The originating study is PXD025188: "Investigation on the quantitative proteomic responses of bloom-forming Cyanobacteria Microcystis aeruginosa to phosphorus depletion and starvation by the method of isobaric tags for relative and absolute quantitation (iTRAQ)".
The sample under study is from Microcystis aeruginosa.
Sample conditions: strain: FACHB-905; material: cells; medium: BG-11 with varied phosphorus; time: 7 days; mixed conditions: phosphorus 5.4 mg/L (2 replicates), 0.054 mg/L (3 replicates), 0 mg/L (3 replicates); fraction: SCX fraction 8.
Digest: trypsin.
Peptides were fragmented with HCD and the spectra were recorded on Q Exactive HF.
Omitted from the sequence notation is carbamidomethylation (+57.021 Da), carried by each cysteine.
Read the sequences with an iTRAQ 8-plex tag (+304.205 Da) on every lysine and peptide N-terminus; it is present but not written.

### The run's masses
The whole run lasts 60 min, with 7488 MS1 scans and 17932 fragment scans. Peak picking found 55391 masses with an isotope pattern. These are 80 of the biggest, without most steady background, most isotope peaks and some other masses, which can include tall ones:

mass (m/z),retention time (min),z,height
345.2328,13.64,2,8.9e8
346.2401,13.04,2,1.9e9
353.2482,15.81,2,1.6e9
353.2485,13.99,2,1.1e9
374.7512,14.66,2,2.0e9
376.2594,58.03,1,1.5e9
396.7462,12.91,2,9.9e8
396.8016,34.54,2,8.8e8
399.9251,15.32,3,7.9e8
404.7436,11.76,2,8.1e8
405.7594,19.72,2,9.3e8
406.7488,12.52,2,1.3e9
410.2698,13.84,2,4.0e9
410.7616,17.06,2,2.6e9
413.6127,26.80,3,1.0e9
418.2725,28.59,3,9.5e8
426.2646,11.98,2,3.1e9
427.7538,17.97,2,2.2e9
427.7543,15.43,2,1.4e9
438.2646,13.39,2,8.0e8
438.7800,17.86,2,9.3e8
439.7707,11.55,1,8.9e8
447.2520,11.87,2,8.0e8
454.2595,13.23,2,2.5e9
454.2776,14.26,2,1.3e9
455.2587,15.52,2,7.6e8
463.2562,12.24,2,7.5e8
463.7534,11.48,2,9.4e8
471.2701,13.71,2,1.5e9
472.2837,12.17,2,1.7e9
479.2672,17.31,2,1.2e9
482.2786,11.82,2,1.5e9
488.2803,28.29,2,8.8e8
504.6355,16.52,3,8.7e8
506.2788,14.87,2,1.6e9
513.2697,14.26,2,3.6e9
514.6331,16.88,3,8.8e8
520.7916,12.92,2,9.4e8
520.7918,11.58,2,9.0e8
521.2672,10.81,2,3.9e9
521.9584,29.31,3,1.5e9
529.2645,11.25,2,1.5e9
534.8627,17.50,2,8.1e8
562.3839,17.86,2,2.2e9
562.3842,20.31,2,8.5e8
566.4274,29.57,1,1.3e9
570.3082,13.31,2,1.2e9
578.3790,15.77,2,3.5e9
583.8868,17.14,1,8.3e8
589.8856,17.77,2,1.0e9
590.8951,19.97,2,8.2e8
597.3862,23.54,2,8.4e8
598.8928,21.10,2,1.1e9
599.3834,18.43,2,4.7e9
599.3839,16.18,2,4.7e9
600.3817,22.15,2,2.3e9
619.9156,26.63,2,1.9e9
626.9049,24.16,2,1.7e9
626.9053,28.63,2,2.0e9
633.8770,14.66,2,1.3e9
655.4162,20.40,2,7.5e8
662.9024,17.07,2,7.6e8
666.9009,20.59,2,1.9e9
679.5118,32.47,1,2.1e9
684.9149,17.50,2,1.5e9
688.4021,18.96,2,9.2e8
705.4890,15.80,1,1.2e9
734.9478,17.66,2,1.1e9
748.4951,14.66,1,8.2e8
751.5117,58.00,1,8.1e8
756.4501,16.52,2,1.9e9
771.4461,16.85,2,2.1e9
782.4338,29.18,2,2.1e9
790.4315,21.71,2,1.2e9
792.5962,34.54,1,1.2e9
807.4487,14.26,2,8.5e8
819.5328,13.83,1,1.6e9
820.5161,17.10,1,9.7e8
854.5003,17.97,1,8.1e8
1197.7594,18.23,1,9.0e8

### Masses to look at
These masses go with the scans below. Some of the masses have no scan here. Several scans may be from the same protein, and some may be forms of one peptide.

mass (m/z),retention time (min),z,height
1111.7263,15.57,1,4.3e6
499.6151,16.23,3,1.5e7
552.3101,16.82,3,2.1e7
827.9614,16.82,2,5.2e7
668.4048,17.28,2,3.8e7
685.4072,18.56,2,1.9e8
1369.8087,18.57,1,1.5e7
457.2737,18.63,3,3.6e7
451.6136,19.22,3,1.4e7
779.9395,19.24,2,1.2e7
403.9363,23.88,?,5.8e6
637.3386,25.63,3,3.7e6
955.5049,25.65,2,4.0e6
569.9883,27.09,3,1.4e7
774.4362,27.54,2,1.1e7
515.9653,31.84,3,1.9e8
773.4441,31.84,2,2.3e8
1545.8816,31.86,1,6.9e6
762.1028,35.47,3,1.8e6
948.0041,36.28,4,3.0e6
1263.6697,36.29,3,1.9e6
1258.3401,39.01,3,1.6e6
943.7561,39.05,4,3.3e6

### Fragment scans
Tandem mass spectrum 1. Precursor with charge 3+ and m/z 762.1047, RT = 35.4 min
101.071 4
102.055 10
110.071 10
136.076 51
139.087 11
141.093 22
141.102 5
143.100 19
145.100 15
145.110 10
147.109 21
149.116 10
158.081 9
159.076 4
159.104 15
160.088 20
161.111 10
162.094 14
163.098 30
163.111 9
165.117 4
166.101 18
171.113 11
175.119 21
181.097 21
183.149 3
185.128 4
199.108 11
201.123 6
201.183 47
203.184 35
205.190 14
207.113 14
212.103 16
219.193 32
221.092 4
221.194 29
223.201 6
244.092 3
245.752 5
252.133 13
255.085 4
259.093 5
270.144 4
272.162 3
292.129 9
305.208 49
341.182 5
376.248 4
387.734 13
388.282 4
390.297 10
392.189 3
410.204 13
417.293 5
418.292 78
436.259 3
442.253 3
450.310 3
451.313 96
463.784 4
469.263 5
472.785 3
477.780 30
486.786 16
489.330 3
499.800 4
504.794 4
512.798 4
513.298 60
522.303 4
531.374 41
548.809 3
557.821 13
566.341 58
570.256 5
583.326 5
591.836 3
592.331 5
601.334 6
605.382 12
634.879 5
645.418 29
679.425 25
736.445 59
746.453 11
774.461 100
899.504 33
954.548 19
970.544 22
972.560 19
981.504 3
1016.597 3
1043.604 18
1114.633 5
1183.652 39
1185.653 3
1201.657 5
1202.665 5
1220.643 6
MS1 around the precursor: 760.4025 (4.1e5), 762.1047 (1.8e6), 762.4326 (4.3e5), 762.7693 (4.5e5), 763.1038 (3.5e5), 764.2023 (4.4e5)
Likeliest peptide: IINEPTAASLAYGLDK
Conf.: 0.99
Fragment assignments: 451.313 [y_1], 566.341 [y_2], 679.425 [y_3], 736.445 [y_4], 899.504 [y_5], 970.544 [y_6], 418.292 [b_1], 531.374 [b_2], 645.418 [b_3], 774.461 [b_4], 972.560 [b_6], 1043.604 [b_7], 1114.633 [b_8], 1201.657 [b_9], 954.548 [b_6-H2O], 1183.652 [b_9-H2O], 390.297 [a_1], 159.076 [internal-AS], 171.113 [internal-GL], 181.097 [internal-PT-H2O], 185.128 [internal-LA], 199.108 [internal-PT], 201.123 [internal-SL], 221.092 [internal-YG], 244.092 [internal-NE], 252.133 [internal-PTA-H2O], 270.144 [internal-PTA], 292.129 [internal-AYG], 341.182 [internal-PTAA], 102.055 [imm(E)], 136.076 [imm(Y)], 305.208 [intact tag], 1202.665 [b_9 M+1]

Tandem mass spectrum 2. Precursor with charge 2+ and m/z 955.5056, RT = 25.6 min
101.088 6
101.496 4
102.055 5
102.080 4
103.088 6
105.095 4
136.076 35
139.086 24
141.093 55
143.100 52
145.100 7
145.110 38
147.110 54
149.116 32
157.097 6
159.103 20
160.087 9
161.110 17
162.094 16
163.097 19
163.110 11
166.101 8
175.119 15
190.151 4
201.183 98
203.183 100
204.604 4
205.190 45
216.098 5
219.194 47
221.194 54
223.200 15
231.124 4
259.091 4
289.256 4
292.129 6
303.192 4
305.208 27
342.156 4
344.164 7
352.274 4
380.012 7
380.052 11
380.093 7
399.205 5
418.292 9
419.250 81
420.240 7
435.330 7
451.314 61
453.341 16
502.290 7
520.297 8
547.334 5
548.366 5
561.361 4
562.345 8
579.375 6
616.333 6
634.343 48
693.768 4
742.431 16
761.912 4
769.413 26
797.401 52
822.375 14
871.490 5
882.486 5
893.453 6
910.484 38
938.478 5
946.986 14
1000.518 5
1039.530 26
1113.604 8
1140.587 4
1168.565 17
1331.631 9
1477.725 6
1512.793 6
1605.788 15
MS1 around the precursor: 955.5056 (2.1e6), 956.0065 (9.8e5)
Likeliest peptide: NTNYLEEYQK
Conf.: 0.99
Fragment assignments: 451.314 [y_1], 579.375 [y_2], 742.431 [y_3], 871.490 [y_4], 1000.518 [y_5], 1113.604 [y_6], 419.250 [b_1], 520.297 [b_2], 634.343 [b_3], 797.401 [b_4], 910.484 [b_5], 1039.530 [b_6], 1168.565 [b_7], 1331.631 [b_8], 561.361 [y_2-H2O], 562.345 [y_2-NH3], 502.290 [b_2-H2O], 616.333 [b_3-H2O], 893.453 [b_5-NH3], 769.413 [a_4], 882.486 [a_5], 946.986 [p-NH3^2+], 102.055 [imm(E)], 136.076 [imm(Y)], 305.208 [intact tag]

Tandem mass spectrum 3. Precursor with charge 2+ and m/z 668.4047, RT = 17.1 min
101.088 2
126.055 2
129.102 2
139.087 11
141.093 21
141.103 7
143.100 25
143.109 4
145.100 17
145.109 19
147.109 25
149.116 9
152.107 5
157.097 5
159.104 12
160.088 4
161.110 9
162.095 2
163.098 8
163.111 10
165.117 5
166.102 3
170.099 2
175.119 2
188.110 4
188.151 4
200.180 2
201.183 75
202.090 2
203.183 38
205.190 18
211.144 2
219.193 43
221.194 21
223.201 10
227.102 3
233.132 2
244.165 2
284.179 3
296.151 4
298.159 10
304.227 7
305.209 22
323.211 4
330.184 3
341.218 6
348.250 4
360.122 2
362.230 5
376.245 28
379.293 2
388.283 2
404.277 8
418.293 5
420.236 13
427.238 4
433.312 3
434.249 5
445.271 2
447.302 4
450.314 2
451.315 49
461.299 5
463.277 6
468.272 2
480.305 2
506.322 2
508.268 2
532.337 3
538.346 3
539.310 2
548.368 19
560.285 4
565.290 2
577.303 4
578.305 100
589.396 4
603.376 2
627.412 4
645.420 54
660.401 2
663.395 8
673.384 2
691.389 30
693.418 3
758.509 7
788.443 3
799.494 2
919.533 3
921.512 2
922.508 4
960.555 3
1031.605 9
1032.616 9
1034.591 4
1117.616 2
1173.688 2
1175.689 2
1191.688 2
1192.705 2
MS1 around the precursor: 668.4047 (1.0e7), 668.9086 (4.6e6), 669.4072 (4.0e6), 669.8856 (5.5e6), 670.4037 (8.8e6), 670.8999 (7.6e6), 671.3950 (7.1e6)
Likeliest peptide: ASDIPPK
Conf.: 0.98
Fragment assignments: 451.315 [y_1], 548.368 [y_2], 645.420 [y_3], 758.509 [y_4], 960.555 [y_6], 376.245 [b_1], 463.277 [b_2], 578.305 [b_3], 691.389 [b_4], 788.443 [b_5], 627.412 [y_3-H2O], 445.271 [b_2-H2O], 673.384 [b_4-H2O], 348.250 [a_1], 663.395 [a_4], 305.209 [intact tag]

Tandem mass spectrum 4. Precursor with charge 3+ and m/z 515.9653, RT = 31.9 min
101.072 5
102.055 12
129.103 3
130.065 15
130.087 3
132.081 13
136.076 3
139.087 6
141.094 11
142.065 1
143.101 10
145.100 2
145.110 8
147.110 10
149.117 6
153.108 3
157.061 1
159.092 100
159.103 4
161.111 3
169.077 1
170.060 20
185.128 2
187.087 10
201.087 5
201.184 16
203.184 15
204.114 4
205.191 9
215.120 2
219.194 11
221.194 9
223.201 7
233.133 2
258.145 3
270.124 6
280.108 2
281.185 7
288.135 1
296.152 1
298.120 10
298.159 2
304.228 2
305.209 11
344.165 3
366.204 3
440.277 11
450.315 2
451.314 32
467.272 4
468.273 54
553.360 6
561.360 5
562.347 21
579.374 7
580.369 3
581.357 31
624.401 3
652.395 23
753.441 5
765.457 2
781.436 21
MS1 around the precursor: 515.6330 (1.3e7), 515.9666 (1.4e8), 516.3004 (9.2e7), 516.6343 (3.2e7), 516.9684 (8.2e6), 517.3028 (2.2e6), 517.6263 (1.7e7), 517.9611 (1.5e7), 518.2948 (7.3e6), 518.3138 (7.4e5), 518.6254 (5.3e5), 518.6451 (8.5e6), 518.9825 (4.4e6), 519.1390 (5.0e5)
Likeliest peptide: YLAEWQK
Conf.: 0.90
Fragment assignments: 451.314 [y_1], 579.374 [y_2], 765.457 [y_3], 468.273 [b_1], 581.357 [b_2], 652.395 [b_3], 781.436 [b_4], 561.360 [y_2-H2O], 562.347 [y_2-NH3], 440.277 [a_1], 553.360 [a_2], 624.401 [a_3], 753.441 [a_4], 185.128 [internal-LA], 201.087 [internal-AE], 101.072 [imm(Q)], 102.055 [imm(E)], 136.076 [imm(Y)], 159.092 [imm(W)], 305.209 [intact tag]

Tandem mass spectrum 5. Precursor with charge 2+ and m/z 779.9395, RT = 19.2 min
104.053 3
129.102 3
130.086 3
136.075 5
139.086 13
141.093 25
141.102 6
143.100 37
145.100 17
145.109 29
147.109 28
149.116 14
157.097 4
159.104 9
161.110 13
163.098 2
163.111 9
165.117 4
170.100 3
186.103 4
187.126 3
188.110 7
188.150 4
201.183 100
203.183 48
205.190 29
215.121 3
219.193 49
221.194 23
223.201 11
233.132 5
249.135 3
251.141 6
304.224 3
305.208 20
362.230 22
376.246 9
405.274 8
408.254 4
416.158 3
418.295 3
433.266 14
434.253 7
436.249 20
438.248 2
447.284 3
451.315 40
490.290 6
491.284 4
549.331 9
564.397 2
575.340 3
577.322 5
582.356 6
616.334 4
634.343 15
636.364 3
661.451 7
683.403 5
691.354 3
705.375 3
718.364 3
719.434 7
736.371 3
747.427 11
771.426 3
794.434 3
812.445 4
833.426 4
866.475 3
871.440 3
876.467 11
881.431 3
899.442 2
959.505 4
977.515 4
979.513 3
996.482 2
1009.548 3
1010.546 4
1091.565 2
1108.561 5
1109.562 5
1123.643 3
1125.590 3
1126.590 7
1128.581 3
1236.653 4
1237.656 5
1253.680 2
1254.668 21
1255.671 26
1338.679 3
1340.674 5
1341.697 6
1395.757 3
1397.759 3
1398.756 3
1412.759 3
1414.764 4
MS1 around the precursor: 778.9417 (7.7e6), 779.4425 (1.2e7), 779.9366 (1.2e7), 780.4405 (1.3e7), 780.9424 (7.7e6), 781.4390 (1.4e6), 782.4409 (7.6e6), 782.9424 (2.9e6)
Likeliest peptide: GAGSGIETMK
Conf.: 0.99
Fragment assignments: 451.315 [y_1], 582.356 [y_2], 683.403 [y_3], 812.445 [y_4], 362.230 [b_1], 433.266 [b_2], 490.290 [b_3], 577.322 [b_4], 634.343 [b_5], 747.427 [b_6], 876.467 [b_7], 977.515 [b_8], 1108.561 [b_9], 794.434 [y_4-H2O], 616.334 [b_5-H2O], 959.505 [b_8-H2O], 405.274 [a_2], 549.331 [a_4], 719.434 [a_6], 771.426 [p-NH3^2+], 104.053 [imm(M)], 305.208 [intact tag], 1109.562 [b_9 M+1]

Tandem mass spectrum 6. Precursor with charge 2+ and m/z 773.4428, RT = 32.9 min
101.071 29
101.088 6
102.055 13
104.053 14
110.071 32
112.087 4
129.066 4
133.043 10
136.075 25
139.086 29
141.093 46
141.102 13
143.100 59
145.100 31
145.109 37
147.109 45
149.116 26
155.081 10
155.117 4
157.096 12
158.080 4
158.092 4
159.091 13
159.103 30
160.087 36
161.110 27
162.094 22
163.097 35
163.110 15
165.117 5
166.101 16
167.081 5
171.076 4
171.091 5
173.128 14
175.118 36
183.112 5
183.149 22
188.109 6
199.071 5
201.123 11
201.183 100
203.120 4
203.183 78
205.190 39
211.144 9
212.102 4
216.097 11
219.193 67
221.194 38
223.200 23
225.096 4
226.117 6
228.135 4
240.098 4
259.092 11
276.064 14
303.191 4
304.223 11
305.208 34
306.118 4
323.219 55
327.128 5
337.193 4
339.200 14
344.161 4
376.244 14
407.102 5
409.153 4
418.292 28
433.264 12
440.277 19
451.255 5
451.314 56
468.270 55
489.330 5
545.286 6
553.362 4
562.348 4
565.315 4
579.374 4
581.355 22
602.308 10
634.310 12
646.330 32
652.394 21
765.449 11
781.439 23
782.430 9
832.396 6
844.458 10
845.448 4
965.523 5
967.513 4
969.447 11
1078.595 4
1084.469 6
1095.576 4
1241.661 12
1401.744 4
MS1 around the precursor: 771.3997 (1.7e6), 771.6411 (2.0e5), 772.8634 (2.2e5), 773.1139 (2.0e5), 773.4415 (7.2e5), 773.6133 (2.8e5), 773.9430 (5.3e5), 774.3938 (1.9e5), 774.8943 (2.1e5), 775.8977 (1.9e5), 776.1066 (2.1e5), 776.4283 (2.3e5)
The same neutral mass as scan 4, in a different charge state. The peaks in common include scan 4's b_1, b_2, b_3, b_4, y_1, y_2 and y_3.
Likeliest peptide: YLAEWQK
Conf.: 0.75
Fragment assignments: 451.314 [y_1], 579.374 [y_2], 765.449 [y_3], 965.523 [y_5], 1078.595 [y_6], 468.270 [b_1], 581.355 [b_2], 652.394 [b_3], 781.439 [b_4], 967.513 [b_5], 1095.576 [b_6], 562.348 [y_2-NH3], 440.277 [a_1], 553.362 [a_2], 101.071 [imm(Q)], 102.055 [imm(E)], 136.075 [imm(Y)], 159.091 [imm(W)], 305.208 [intact tag]

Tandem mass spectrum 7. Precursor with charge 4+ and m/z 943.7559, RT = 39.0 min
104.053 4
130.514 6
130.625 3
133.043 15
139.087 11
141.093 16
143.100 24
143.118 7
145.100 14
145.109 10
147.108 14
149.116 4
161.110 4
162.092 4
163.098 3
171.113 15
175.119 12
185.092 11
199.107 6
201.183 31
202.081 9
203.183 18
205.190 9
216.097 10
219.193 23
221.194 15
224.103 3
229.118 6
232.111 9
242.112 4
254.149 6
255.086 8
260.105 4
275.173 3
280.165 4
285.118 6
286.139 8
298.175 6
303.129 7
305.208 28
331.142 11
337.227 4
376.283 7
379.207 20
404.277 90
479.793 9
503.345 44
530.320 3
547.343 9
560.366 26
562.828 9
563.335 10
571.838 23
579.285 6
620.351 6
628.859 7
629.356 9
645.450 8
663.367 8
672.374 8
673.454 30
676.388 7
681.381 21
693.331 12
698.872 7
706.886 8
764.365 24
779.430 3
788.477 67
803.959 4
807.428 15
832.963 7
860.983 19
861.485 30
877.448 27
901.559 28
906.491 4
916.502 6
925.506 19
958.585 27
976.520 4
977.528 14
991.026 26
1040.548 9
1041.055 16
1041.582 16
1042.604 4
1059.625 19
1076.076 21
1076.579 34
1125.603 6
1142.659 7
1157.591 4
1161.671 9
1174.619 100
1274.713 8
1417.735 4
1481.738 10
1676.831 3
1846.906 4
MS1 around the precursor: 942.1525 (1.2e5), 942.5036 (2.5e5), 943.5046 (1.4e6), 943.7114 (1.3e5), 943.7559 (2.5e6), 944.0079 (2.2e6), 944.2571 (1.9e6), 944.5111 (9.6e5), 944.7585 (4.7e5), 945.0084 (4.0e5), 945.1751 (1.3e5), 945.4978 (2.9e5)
Likeliest peptide: VVGIDLGTTNSCVAVMEGGKPTVIANAEGFR with an M+1 precursor
Conf.: 0.99
Fragment assignments: 175.119 [y_1], 379.207 [y_3], 579.285 [y_5], 693.331 [y_6], 764.365 [y_7], 877.448 [y_8], 976.520 [y_9], 1174.619 [y_11], 803.959 [y_12^2+], 860.983 [y_14^2+], 925.506 [y_15^2+], 991.026 [y_16^2+], 1040.548 [y_17^2+], 1076.076 [y_18^2+], 1125.603 [y_19^2+], 404.277 [b_1], 503.345 [b_2], 560.366 [b_3], 673.454 [b_4], 788.477 [b_5], 901.559 [b_6], 958.585 [b_7], 1059.625 [b_8], 1274.713 [b_10], 1157.591 [y_11-NH3], 916.502 [y_15-H2O^2+], 1142.659 [b_9-H2O], 376.283 [a_1], 143.118 [internal-GI-CO], 171.113 [internal-GI], 199.107 [internal-PT], 202.081 [internal-NS], 216.097 [internal-TN], 229.118 [internal-ID], 232.111 [internal-CV-CO], 260.105 [internal-CV], 280.165 [internal-PTV-H2O], 285.118 [internal-TNS-H2O], 286.139 [internal-GID], 298.175 [internal-PTV], 303.129 [internal-TNS], 331.142 [internal-CVA], 676.388 [internal-EGGK], 104.053 [imm(M)], 133.043 [imm(C(cam))], 861.485 [y_14^2+ M+1], 977.528 [y_9 M+1], 1041.055 [y_17^2+ M+1], 1076.579 [y_18^2+ M+1]

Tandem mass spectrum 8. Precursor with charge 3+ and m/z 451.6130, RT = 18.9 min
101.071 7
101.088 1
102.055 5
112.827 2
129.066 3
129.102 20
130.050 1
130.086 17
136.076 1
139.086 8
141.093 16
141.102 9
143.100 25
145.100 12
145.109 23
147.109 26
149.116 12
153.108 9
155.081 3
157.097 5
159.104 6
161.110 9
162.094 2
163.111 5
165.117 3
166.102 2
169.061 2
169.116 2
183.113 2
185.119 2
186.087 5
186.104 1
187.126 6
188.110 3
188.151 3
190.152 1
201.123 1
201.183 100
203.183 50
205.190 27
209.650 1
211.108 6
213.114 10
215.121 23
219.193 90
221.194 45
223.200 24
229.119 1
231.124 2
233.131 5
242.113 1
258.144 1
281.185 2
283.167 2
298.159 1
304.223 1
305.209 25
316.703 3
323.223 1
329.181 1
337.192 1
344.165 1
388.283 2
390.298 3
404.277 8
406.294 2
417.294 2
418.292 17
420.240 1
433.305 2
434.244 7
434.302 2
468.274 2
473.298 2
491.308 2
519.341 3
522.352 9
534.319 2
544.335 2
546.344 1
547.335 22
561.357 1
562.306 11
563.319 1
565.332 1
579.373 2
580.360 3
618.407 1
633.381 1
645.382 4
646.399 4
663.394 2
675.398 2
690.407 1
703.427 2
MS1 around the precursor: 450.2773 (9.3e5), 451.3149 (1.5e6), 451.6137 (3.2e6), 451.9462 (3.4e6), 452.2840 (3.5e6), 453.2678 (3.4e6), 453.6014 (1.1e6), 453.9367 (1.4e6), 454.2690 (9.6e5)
Likeliest peptide: LEVGQAK
Conf.: 0.60
Fragment assignments: 522.352 [y_2], 468.274 [y_6^2+], 418.292 [b_1], 547.335 [b_2], 646.399 [b_3], 703.427 [b_4], 433.305 [y_1-H2O], 633.381 [y_3-NH3], 690.407 [y_4-NH3], 390.298 [a_1], 519.341 [a_2], 618.407 [a_3], 101.071 [imm(Q)], 102.055 [imm(E)], 305.209 [intact tag]

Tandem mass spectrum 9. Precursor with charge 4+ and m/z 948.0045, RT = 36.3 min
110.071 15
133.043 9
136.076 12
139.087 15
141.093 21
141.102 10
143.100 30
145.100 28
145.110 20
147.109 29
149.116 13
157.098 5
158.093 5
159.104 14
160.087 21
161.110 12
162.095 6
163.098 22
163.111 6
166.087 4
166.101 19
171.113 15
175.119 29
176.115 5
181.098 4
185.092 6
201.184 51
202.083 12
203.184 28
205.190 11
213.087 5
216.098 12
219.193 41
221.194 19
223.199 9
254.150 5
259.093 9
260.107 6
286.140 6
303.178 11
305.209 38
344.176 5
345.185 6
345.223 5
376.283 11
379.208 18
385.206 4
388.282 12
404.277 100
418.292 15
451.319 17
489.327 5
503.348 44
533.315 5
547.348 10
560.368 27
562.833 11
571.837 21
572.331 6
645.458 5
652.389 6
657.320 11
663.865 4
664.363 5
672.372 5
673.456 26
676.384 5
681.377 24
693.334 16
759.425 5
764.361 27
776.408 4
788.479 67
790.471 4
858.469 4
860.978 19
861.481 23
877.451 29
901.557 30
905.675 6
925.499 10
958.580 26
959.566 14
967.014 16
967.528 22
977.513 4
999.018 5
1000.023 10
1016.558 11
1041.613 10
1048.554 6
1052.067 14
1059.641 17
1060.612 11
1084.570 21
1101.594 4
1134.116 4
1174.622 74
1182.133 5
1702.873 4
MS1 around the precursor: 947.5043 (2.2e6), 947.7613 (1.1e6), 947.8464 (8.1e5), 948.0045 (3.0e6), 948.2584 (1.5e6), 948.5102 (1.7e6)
Likeliest peptide: VVGIDLGTTNSCVAVM[Oxidation]EGGKPTVIANAEGFR with an M+2 precursor
Conf.: 0.98
Fragment assignments: 175.119 [y_1], 379.208 [y_3], 693.334 [y_6], 764.361 [y_7], 877.451 [y_8], 1174.622 [y_11], 860.978 [y_14^2+], 925.499 [y_15^2+], 999.018 [y_16^2+], 1048.554 [y_17^2+], 404.277 [b_1], 503.348 [b_2], 560.368 [b_3], 673.456 [b_4], 788.479 [b_5], 901.557 [b_6], 958.580 [b_7], 1059.641 [b_8], 158.093 [y_1-NH3], 1016.558 [y_17-CH4SO^2+], 1041.613 [b_8-H2O], 376.283 [a_1], 645.458 [a_4], 286.140 [internal-GID], 385.206 [internal-VGID], 547.348 [internal-GGK], 133.043 [imm(C(cam))], 305.209 [intact tag], 861.481 [y_14^2+ M+1]

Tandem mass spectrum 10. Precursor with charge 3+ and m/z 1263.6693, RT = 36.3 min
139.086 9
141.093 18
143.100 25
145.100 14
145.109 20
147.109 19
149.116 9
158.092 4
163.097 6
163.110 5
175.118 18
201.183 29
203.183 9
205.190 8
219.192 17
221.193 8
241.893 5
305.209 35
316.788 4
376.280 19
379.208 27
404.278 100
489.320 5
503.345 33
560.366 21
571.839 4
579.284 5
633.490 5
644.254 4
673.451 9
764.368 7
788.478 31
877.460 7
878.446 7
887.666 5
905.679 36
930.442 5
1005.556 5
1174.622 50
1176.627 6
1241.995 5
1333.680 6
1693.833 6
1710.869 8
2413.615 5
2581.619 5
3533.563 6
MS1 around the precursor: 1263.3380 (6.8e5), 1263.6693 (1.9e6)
Likeliest peptide: VVGIDLGTTNSCVAVM[Oxidation]EGGKPTVIANAEGFR with an M+2 precursor
Conf.: 0.80
Other possibilities: VVGIDLGTTN[Deamidated]SCVAVM[Oxidation]EGGKPTVIANAEGFR with an M+1 precursor (0.05)
A deamidated peptide is hard to tell from a heavier isotope of the unmodified one.
Fragment assignments, taking the likeliest candidate: 175.118 [y_1], 379.208 [y_3], 579.284 [y_5], 764.368 [y_7], 877.460 [y_8], 1174.622 [y_11], 404.278 [b_1], 503.345 [b_2], 560.366 [b_3], 673.451 [b_4], 788.478 [b_5], 158.092 [y_1-NH3], 376.280 [a_1], 305.209 [intact tag]

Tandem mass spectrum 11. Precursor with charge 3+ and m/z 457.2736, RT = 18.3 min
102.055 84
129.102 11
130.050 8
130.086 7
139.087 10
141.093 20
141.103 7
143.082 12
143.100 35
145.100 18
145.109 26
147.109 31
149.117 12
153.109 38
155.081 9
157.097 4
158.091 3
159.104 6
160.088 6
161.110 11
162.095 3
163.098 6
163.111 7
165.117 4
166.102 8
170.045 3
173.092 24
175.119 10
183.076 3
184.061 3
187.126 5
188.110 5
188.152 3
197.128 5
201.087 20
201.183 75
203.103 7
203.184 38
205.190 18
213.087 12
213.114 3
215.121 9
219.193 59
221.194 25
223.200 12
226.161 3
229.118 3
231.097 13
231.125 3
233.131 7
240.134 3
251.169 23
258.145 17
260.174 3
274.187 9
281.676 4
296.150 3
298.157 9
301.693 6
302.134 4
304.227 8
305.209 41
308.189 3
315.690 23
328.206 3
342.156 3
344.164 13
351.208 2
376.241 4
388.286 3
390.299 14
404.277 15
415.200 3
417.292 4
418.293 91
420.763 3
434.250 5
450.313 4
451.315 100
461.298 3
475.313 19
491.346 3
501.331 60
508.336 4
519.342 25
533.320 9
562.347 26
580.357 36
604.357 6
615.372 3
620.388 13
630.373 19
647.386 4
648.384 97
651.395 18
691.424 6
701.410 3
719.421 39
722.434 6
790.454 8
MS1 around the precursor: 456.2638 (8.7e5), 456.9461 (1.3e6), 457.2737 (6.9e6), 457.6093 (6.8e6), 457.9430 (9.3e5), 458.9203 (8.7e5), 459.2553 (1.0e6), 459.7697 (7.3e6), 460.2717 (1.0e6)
Likeliest peptide: LTEAAEK
Conf.: 0.99
Fragment assignments: 451.315 [y_1], 226.161 [y_1^2+], 580.357 [y_2], 651.395 [y_3], 722.434 [y_4], 418.293 [b_1], 519.342 [b_2], 648.384 [b_3], 719.421 [b_4], 790.454 [b_5], 562.347 [y_2-H2O], 281.676 [y_2-H2O^2+], 501.331 [b_2-H2O], 630.373 [b_3-H2O], 701.410 [b_4-H2O], 390.299 [a_1], 491.346 [a_2], 620.388 [a_3], 691.424 [a_4], 302.134 [internal-TEA], 102.055 [imm(E)], 305.209 [intact tag]

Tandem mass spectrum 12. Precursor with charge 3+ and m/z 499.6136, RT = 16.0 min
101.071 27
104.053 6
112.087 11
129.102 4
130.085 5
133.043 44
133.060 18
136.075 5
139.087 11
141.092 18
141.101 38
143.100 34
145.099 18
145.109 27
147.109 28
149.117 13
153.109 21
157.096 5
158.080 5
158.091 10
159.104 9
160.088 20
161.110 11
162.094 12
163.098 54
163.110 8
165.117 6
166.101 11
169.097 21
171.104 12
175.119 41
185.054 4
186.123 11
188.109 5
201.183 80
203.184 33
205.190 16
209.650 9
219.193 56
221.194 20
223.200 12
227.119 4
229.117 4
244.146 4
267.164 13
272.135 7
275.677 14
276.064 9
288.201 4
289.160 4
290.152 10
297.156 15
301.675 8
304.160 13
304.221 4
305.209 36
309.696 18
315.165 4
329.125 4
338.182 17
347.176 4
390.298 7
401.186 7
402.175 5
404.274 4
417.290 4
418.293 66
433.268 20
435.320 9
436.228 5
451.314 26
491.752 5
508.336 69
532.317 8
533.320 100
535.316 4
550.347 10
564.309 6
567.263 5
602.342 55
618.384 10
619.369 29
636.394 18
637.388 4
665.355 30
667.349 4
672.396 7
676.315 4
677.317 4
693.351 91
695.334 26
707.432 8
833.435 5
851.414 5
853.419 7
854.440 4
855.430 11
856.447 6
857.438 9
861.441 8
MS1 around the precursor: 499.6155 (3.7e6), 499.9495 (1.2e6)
Likeliest peptide: LDCPAQGK
Conf.: 0.99
Fragment assignments: 451.314 [y_1], 508.336 [y_2], 636.394 [y_3], 707.432 [y_4], 418.293 [b_1], 533.320 [b_2], 693.351 [b_3], 861.441 [b_5], 618.384 [y_3-H2O], 619.369 [y_3-NH3], 390.298 [a_1], 665.355 [a_3], 297.156 [internal-PAQ], 329.125 [internal-CPA], 101.071 [imm(Q)], 133.043 [imm(C(cam))], 305.209 [intact tag]

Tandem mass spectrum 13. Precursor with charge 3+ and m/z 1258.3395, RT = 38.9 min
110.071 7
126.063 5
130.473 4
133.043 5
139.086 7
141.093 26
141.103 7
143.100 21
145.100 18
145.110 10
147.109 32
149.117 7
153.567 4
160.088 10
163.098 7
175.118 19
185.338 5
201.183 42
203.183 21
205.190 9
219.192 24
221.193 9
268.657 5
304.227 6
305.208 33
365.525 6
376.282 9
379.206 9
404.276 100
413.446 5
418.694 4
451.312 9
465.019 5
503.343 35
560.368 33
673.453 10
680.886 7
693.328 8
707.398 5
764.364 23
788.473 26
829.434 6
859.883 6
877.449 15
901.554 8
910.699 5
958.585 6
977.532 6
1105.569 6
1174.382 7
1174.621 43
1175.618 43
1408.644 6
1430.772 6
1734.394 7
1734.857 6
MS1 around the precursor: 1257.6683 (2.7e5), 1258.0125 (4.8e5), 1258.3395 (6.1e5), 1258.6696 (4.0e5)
Likeliest peptide: VVGIDLGTTNSCVAVMEGGKPTVIANAEGFR with an M+2 precursor
Conf.: 0.85
Other possibilities: VVGIDLGTTN[Deamidated]SCVAVMEGGKPTVIANAEGFR with an M+1 precursor (0.05)
A deamidated peptide is hard to tell from a heavier isotope of the unmodified one.
Fragment assignments, taking the likeliest candidate: 175.118 [y_1], 379.206 [y_3], 693.328 [y_6], 764.364 [y_7], 877.449 [y_8], 1174.621 [y_11], 404.276 [b_1], 503.343 [b_2], 560.368 [b_3], 673.453 [b_4], 788.473 [b_5], 901.554 [b_6], 958.585 [b_7], 376.282 [a_1], 133.043 [imm(C(cam))], 1175.618 [y_11 M+1]

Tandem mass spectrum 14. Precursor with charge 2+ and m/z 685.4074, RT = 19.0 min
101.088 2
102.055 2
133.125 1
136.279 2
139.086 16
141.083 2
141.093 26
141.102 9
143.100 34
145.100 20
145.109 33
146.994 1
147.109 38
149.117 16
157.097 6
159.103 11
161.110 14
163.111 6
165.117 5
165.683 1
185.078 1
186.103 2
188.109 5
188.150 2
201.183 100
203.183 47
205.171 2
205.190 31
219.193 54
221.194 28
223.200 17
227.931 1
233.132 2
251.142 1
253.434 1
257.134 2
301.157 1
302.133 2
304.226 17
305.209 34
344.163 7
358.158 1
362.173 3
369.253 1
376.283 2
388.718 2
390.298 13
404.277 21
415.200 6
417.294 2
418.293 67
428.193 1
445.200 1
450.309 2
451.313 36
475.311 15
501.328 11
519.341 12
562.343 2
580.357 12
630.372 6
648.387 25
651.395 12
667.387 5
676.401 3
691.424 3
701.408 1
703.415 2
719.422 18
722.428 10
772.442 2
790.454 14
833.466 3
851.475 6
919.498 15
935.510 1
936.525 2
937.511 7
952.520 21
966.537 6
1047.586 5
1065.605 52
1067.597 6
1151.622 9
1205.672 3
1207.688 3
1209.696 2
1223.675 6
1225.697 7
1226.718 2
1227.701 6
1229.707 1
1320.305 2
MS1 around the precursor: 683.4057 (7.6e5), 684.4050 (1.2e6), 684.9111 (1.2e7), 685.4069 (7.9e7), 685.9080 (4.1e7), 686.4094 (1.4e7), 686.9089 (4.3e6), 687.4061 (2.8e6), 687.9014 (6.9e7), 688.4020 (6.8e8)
The same neutral mass as scan 11, at another charge. Shared peaks include scan 11's b_2, b_3, b_4, b_5, y_1, y_2, y_3 and y_4.
Likeliest peptide: LTEAAEK
Conf.: 0.99
Fragment assignments: 451.313 [y_1], 580.357 [y_2], 651.395 [y_3], 722.428 [y_4], 851.475 [y_5], 952.520 [y_6], 418.293 [b_1], 519.341 [b_2], 648.387 [b_3], 719.422 [b_4], 790.454 [b_5], 919.498 [b_6], 562.343 [y_2-H2O], 833.466 [y_5-H2O], 501.328 [b_2-H2O], 630.372 [b_3-H2O], 701.408 [b_4-H2O], 772.442 [b_5-H2O], 390.298 [a_1], 691.424 [a_4], 676.401 [p-H2O^2+], 302.133 [internal-TEA], 102.055 [imm(E)], 305.209 [intact tag]

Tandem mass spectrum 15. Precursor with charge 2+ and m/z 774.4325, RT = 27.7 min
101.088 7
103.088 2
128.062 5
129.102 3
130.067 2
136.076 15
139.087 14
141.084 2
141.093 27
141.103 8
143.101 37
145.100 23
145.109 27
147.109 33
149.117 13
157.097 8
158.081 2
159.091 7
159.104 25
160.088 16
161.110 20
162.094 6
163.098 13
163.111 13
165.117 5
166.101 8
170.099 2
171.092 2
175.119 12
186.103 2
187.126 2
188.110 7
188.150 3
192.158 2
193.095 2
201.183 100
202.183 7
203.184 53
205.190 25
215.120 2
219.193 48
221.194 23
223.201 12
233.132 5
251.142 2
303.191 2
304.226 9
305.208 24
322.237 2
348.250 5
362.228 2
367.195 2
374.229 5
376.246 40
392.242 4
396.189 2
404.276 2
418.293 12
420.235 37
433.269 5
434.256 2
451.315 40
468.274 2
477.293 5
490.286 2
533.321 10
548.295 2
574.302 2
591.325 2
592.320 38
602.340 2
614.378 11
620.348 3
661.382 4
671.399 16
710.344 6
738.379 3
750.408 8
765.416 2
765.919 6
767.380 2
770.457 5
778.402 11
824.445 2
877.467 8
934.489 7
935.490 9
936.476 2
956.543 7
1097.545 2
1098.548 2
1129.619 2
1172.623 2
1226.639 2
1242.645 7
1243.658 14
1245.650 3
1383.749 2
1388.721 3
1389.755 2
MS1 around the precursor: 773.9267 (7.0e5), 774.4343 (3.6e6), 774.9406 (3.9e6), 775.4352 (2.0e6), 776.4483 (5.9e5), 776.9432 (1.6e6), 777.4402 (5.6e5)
Likeliest peptide: ATDWVGYK
Conf.: 0.95
Fragment assignments: 451.315 [y_1], 614.378 [y_2], 671.399 [y_3], 770.457 [y_4], 956.543 [y_5], 1172.623 [y_7], 376.246 [b_1], 477.293 [b_2], 592.320 [b_3], 778.402 [b_4], 877.467 [b_5], 934.489 [b_6], 1097.545 [b_7], 348.250 [a_1], 750.408 [a_4], 765.919 [p-NH3^2+], 136.076 [imm(Y)], 159.091 [imm(W)], 305.208 [intact tag], 1098.548 [b_7 M+1]

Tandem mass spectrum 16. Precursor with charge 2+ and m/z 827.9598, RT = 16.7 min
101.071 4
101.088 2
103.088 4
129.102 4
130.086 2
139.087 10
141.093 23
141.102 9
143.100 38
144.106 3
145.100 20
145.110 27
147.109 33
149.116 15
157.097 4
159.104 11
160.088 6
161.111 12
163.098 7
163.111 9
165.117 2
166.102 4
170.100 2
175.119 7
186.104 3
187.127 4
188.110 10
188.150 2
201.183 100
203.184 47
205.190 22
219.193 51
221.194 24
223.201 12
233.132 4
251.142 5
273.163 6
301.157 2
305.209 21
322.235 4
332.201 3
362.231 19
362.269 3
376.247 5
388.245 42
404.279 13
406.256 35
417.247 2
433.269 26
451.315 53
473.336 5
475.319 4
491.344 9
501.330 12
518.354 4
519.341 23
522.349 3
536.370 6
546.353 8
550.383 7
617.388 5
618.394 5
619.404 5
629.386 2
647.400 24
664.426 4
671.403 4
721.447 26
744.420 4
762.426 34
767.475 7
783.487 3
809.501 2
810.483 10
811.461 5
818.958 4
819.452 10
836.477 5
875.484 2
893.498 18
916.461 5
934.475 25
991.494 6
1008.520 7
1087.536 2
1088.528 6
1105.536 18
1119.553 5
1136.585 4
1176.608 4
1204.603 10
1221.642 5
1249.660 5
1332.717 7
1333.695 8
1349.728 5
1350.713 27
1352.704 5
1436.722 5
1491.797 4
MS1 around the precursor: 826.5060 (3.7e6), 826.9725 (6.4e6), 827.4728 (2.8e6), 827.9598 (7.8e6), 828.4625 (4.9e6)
Likeliest peptide: TLQDGN[Deamidated]GNVK
Conf.: 0.99
Fragment assignments: 451.315 [y_1], 550.383 [y_2], 664.426 [y_3], 721.447 [y_4], 836.477 [y_5], 893.498 [y_6], 1008.520 [y_7], 1136.585 [y_8], 1249.660 [y_9], 406.256 [b_1], 519.341 [b_2], 647.400 [b_3], 762.426 [b_4], 819.452 [b_5], 934.475 [b_6], 991.494 [b_7], 1105.536 [b_8], 1204.603 [b_9], 1119.553 [y_8-NH3], 501.330 [b_2-H2O], 629.386 [b_3-H2O], 744.420 [b_4-H2O], 916.461 [b_6-H2O], 1087.536 [b_8-H2O], 491.344 [a_2], 619.404 [a_3], 1176.608 [a_9], 818.958 [p-H2O^2+], 101.071 [imm(Q)], 305.209 [intact tag]

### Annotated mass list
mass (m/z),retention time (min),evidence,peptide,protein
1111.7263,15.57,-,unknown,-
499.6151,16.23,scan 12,LDCPAQGK,dnaK
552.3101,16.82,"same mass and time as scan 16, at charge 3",TLQDGN[Deamidated]GNVK,dnaK
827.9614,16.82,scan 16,TLQDGN[Deamidated]GNVK,dnaK
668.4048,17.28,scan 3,ASDIPPK,pepA
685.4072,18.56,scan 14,LTEAAEK,dnaK
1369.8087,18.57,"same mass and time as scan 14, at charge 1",LTEAAEK,dnaK
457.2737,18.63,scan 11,LTEAAEK,dnaK
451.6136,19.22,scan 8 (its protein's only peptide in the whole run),LEVGQAK (uncertain),"DUF4164 domain-containing protein (B0JIJ4), if the peptide is right (rests on one peptide)"
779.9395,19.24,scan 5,GAGSGIETMK,pepA
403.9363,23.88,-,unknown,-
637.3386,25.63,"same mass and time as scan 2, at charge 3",NTNYLEEYQK,Thylakoid-associated protein (B0JFX7)
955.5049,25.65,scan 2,NTNYLEEYQK,Thylakoid-associated protein (B0JFX7)
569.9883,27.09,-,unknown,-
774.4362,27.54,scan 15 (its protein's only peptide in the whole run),ATDWVGYK,cobJ (rests on one peptide)
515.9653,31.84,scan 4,YLAEWQK,Thylakoid-associated protein (B0JFX7)
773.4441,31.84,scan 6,YLAEWQK (uncertain),"Thylakoid-associated protein (B0JFX7), if the peptide is right"
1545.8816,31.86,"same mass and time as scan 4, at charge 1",YLAEWQK,Thylakoid-associated protein (B0JFX7)
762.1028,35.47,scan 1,IINEPTAASLAYGLDK,dnaK
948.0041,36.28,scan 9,VVGIDLGTTNSCVAVM[Oxidation]EGGKPTVIANAEGFR with an M+2 precursor,dnaK
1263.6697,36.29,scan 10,VVGIDLGTTNSCVAVM[Oxidation]EGGKPTVIANAEGFR with an M+2 precursor (uncertain),dnaK
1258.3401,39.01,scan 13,VVGIDLGTTNSCVAVMEGGKPTVIANAEGFR with an M+2 precursor,dnaK
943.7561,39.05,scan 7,VVGIDLGTTNSCVAVMEGGKPTVIANAEGFR with an M+1 precursor,dnaK

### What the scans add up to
- Scans 1, 7, 9, 10, 11, 12, 13, 14 and 16: 5 peptides of Chaperone protein DnaK (dnaK, B0JTZ6). These scans cover residues 4-34, 91-108, 168-183 and 257-263 of its 634 residues.
- Scans 2 and 4: 2 peptides of Thylakoid-associated protein (MAE_21600, B0JFX7). These scans cover residues 2-18 of its 92 residues. Scan 6 may belong here too.
- Scans 3 and 5: 2 peptides of Probable cytosol aminopeptidase (pepA, B0JL23). These scans cover residues 231-237 and 271-280 of its 490 residues.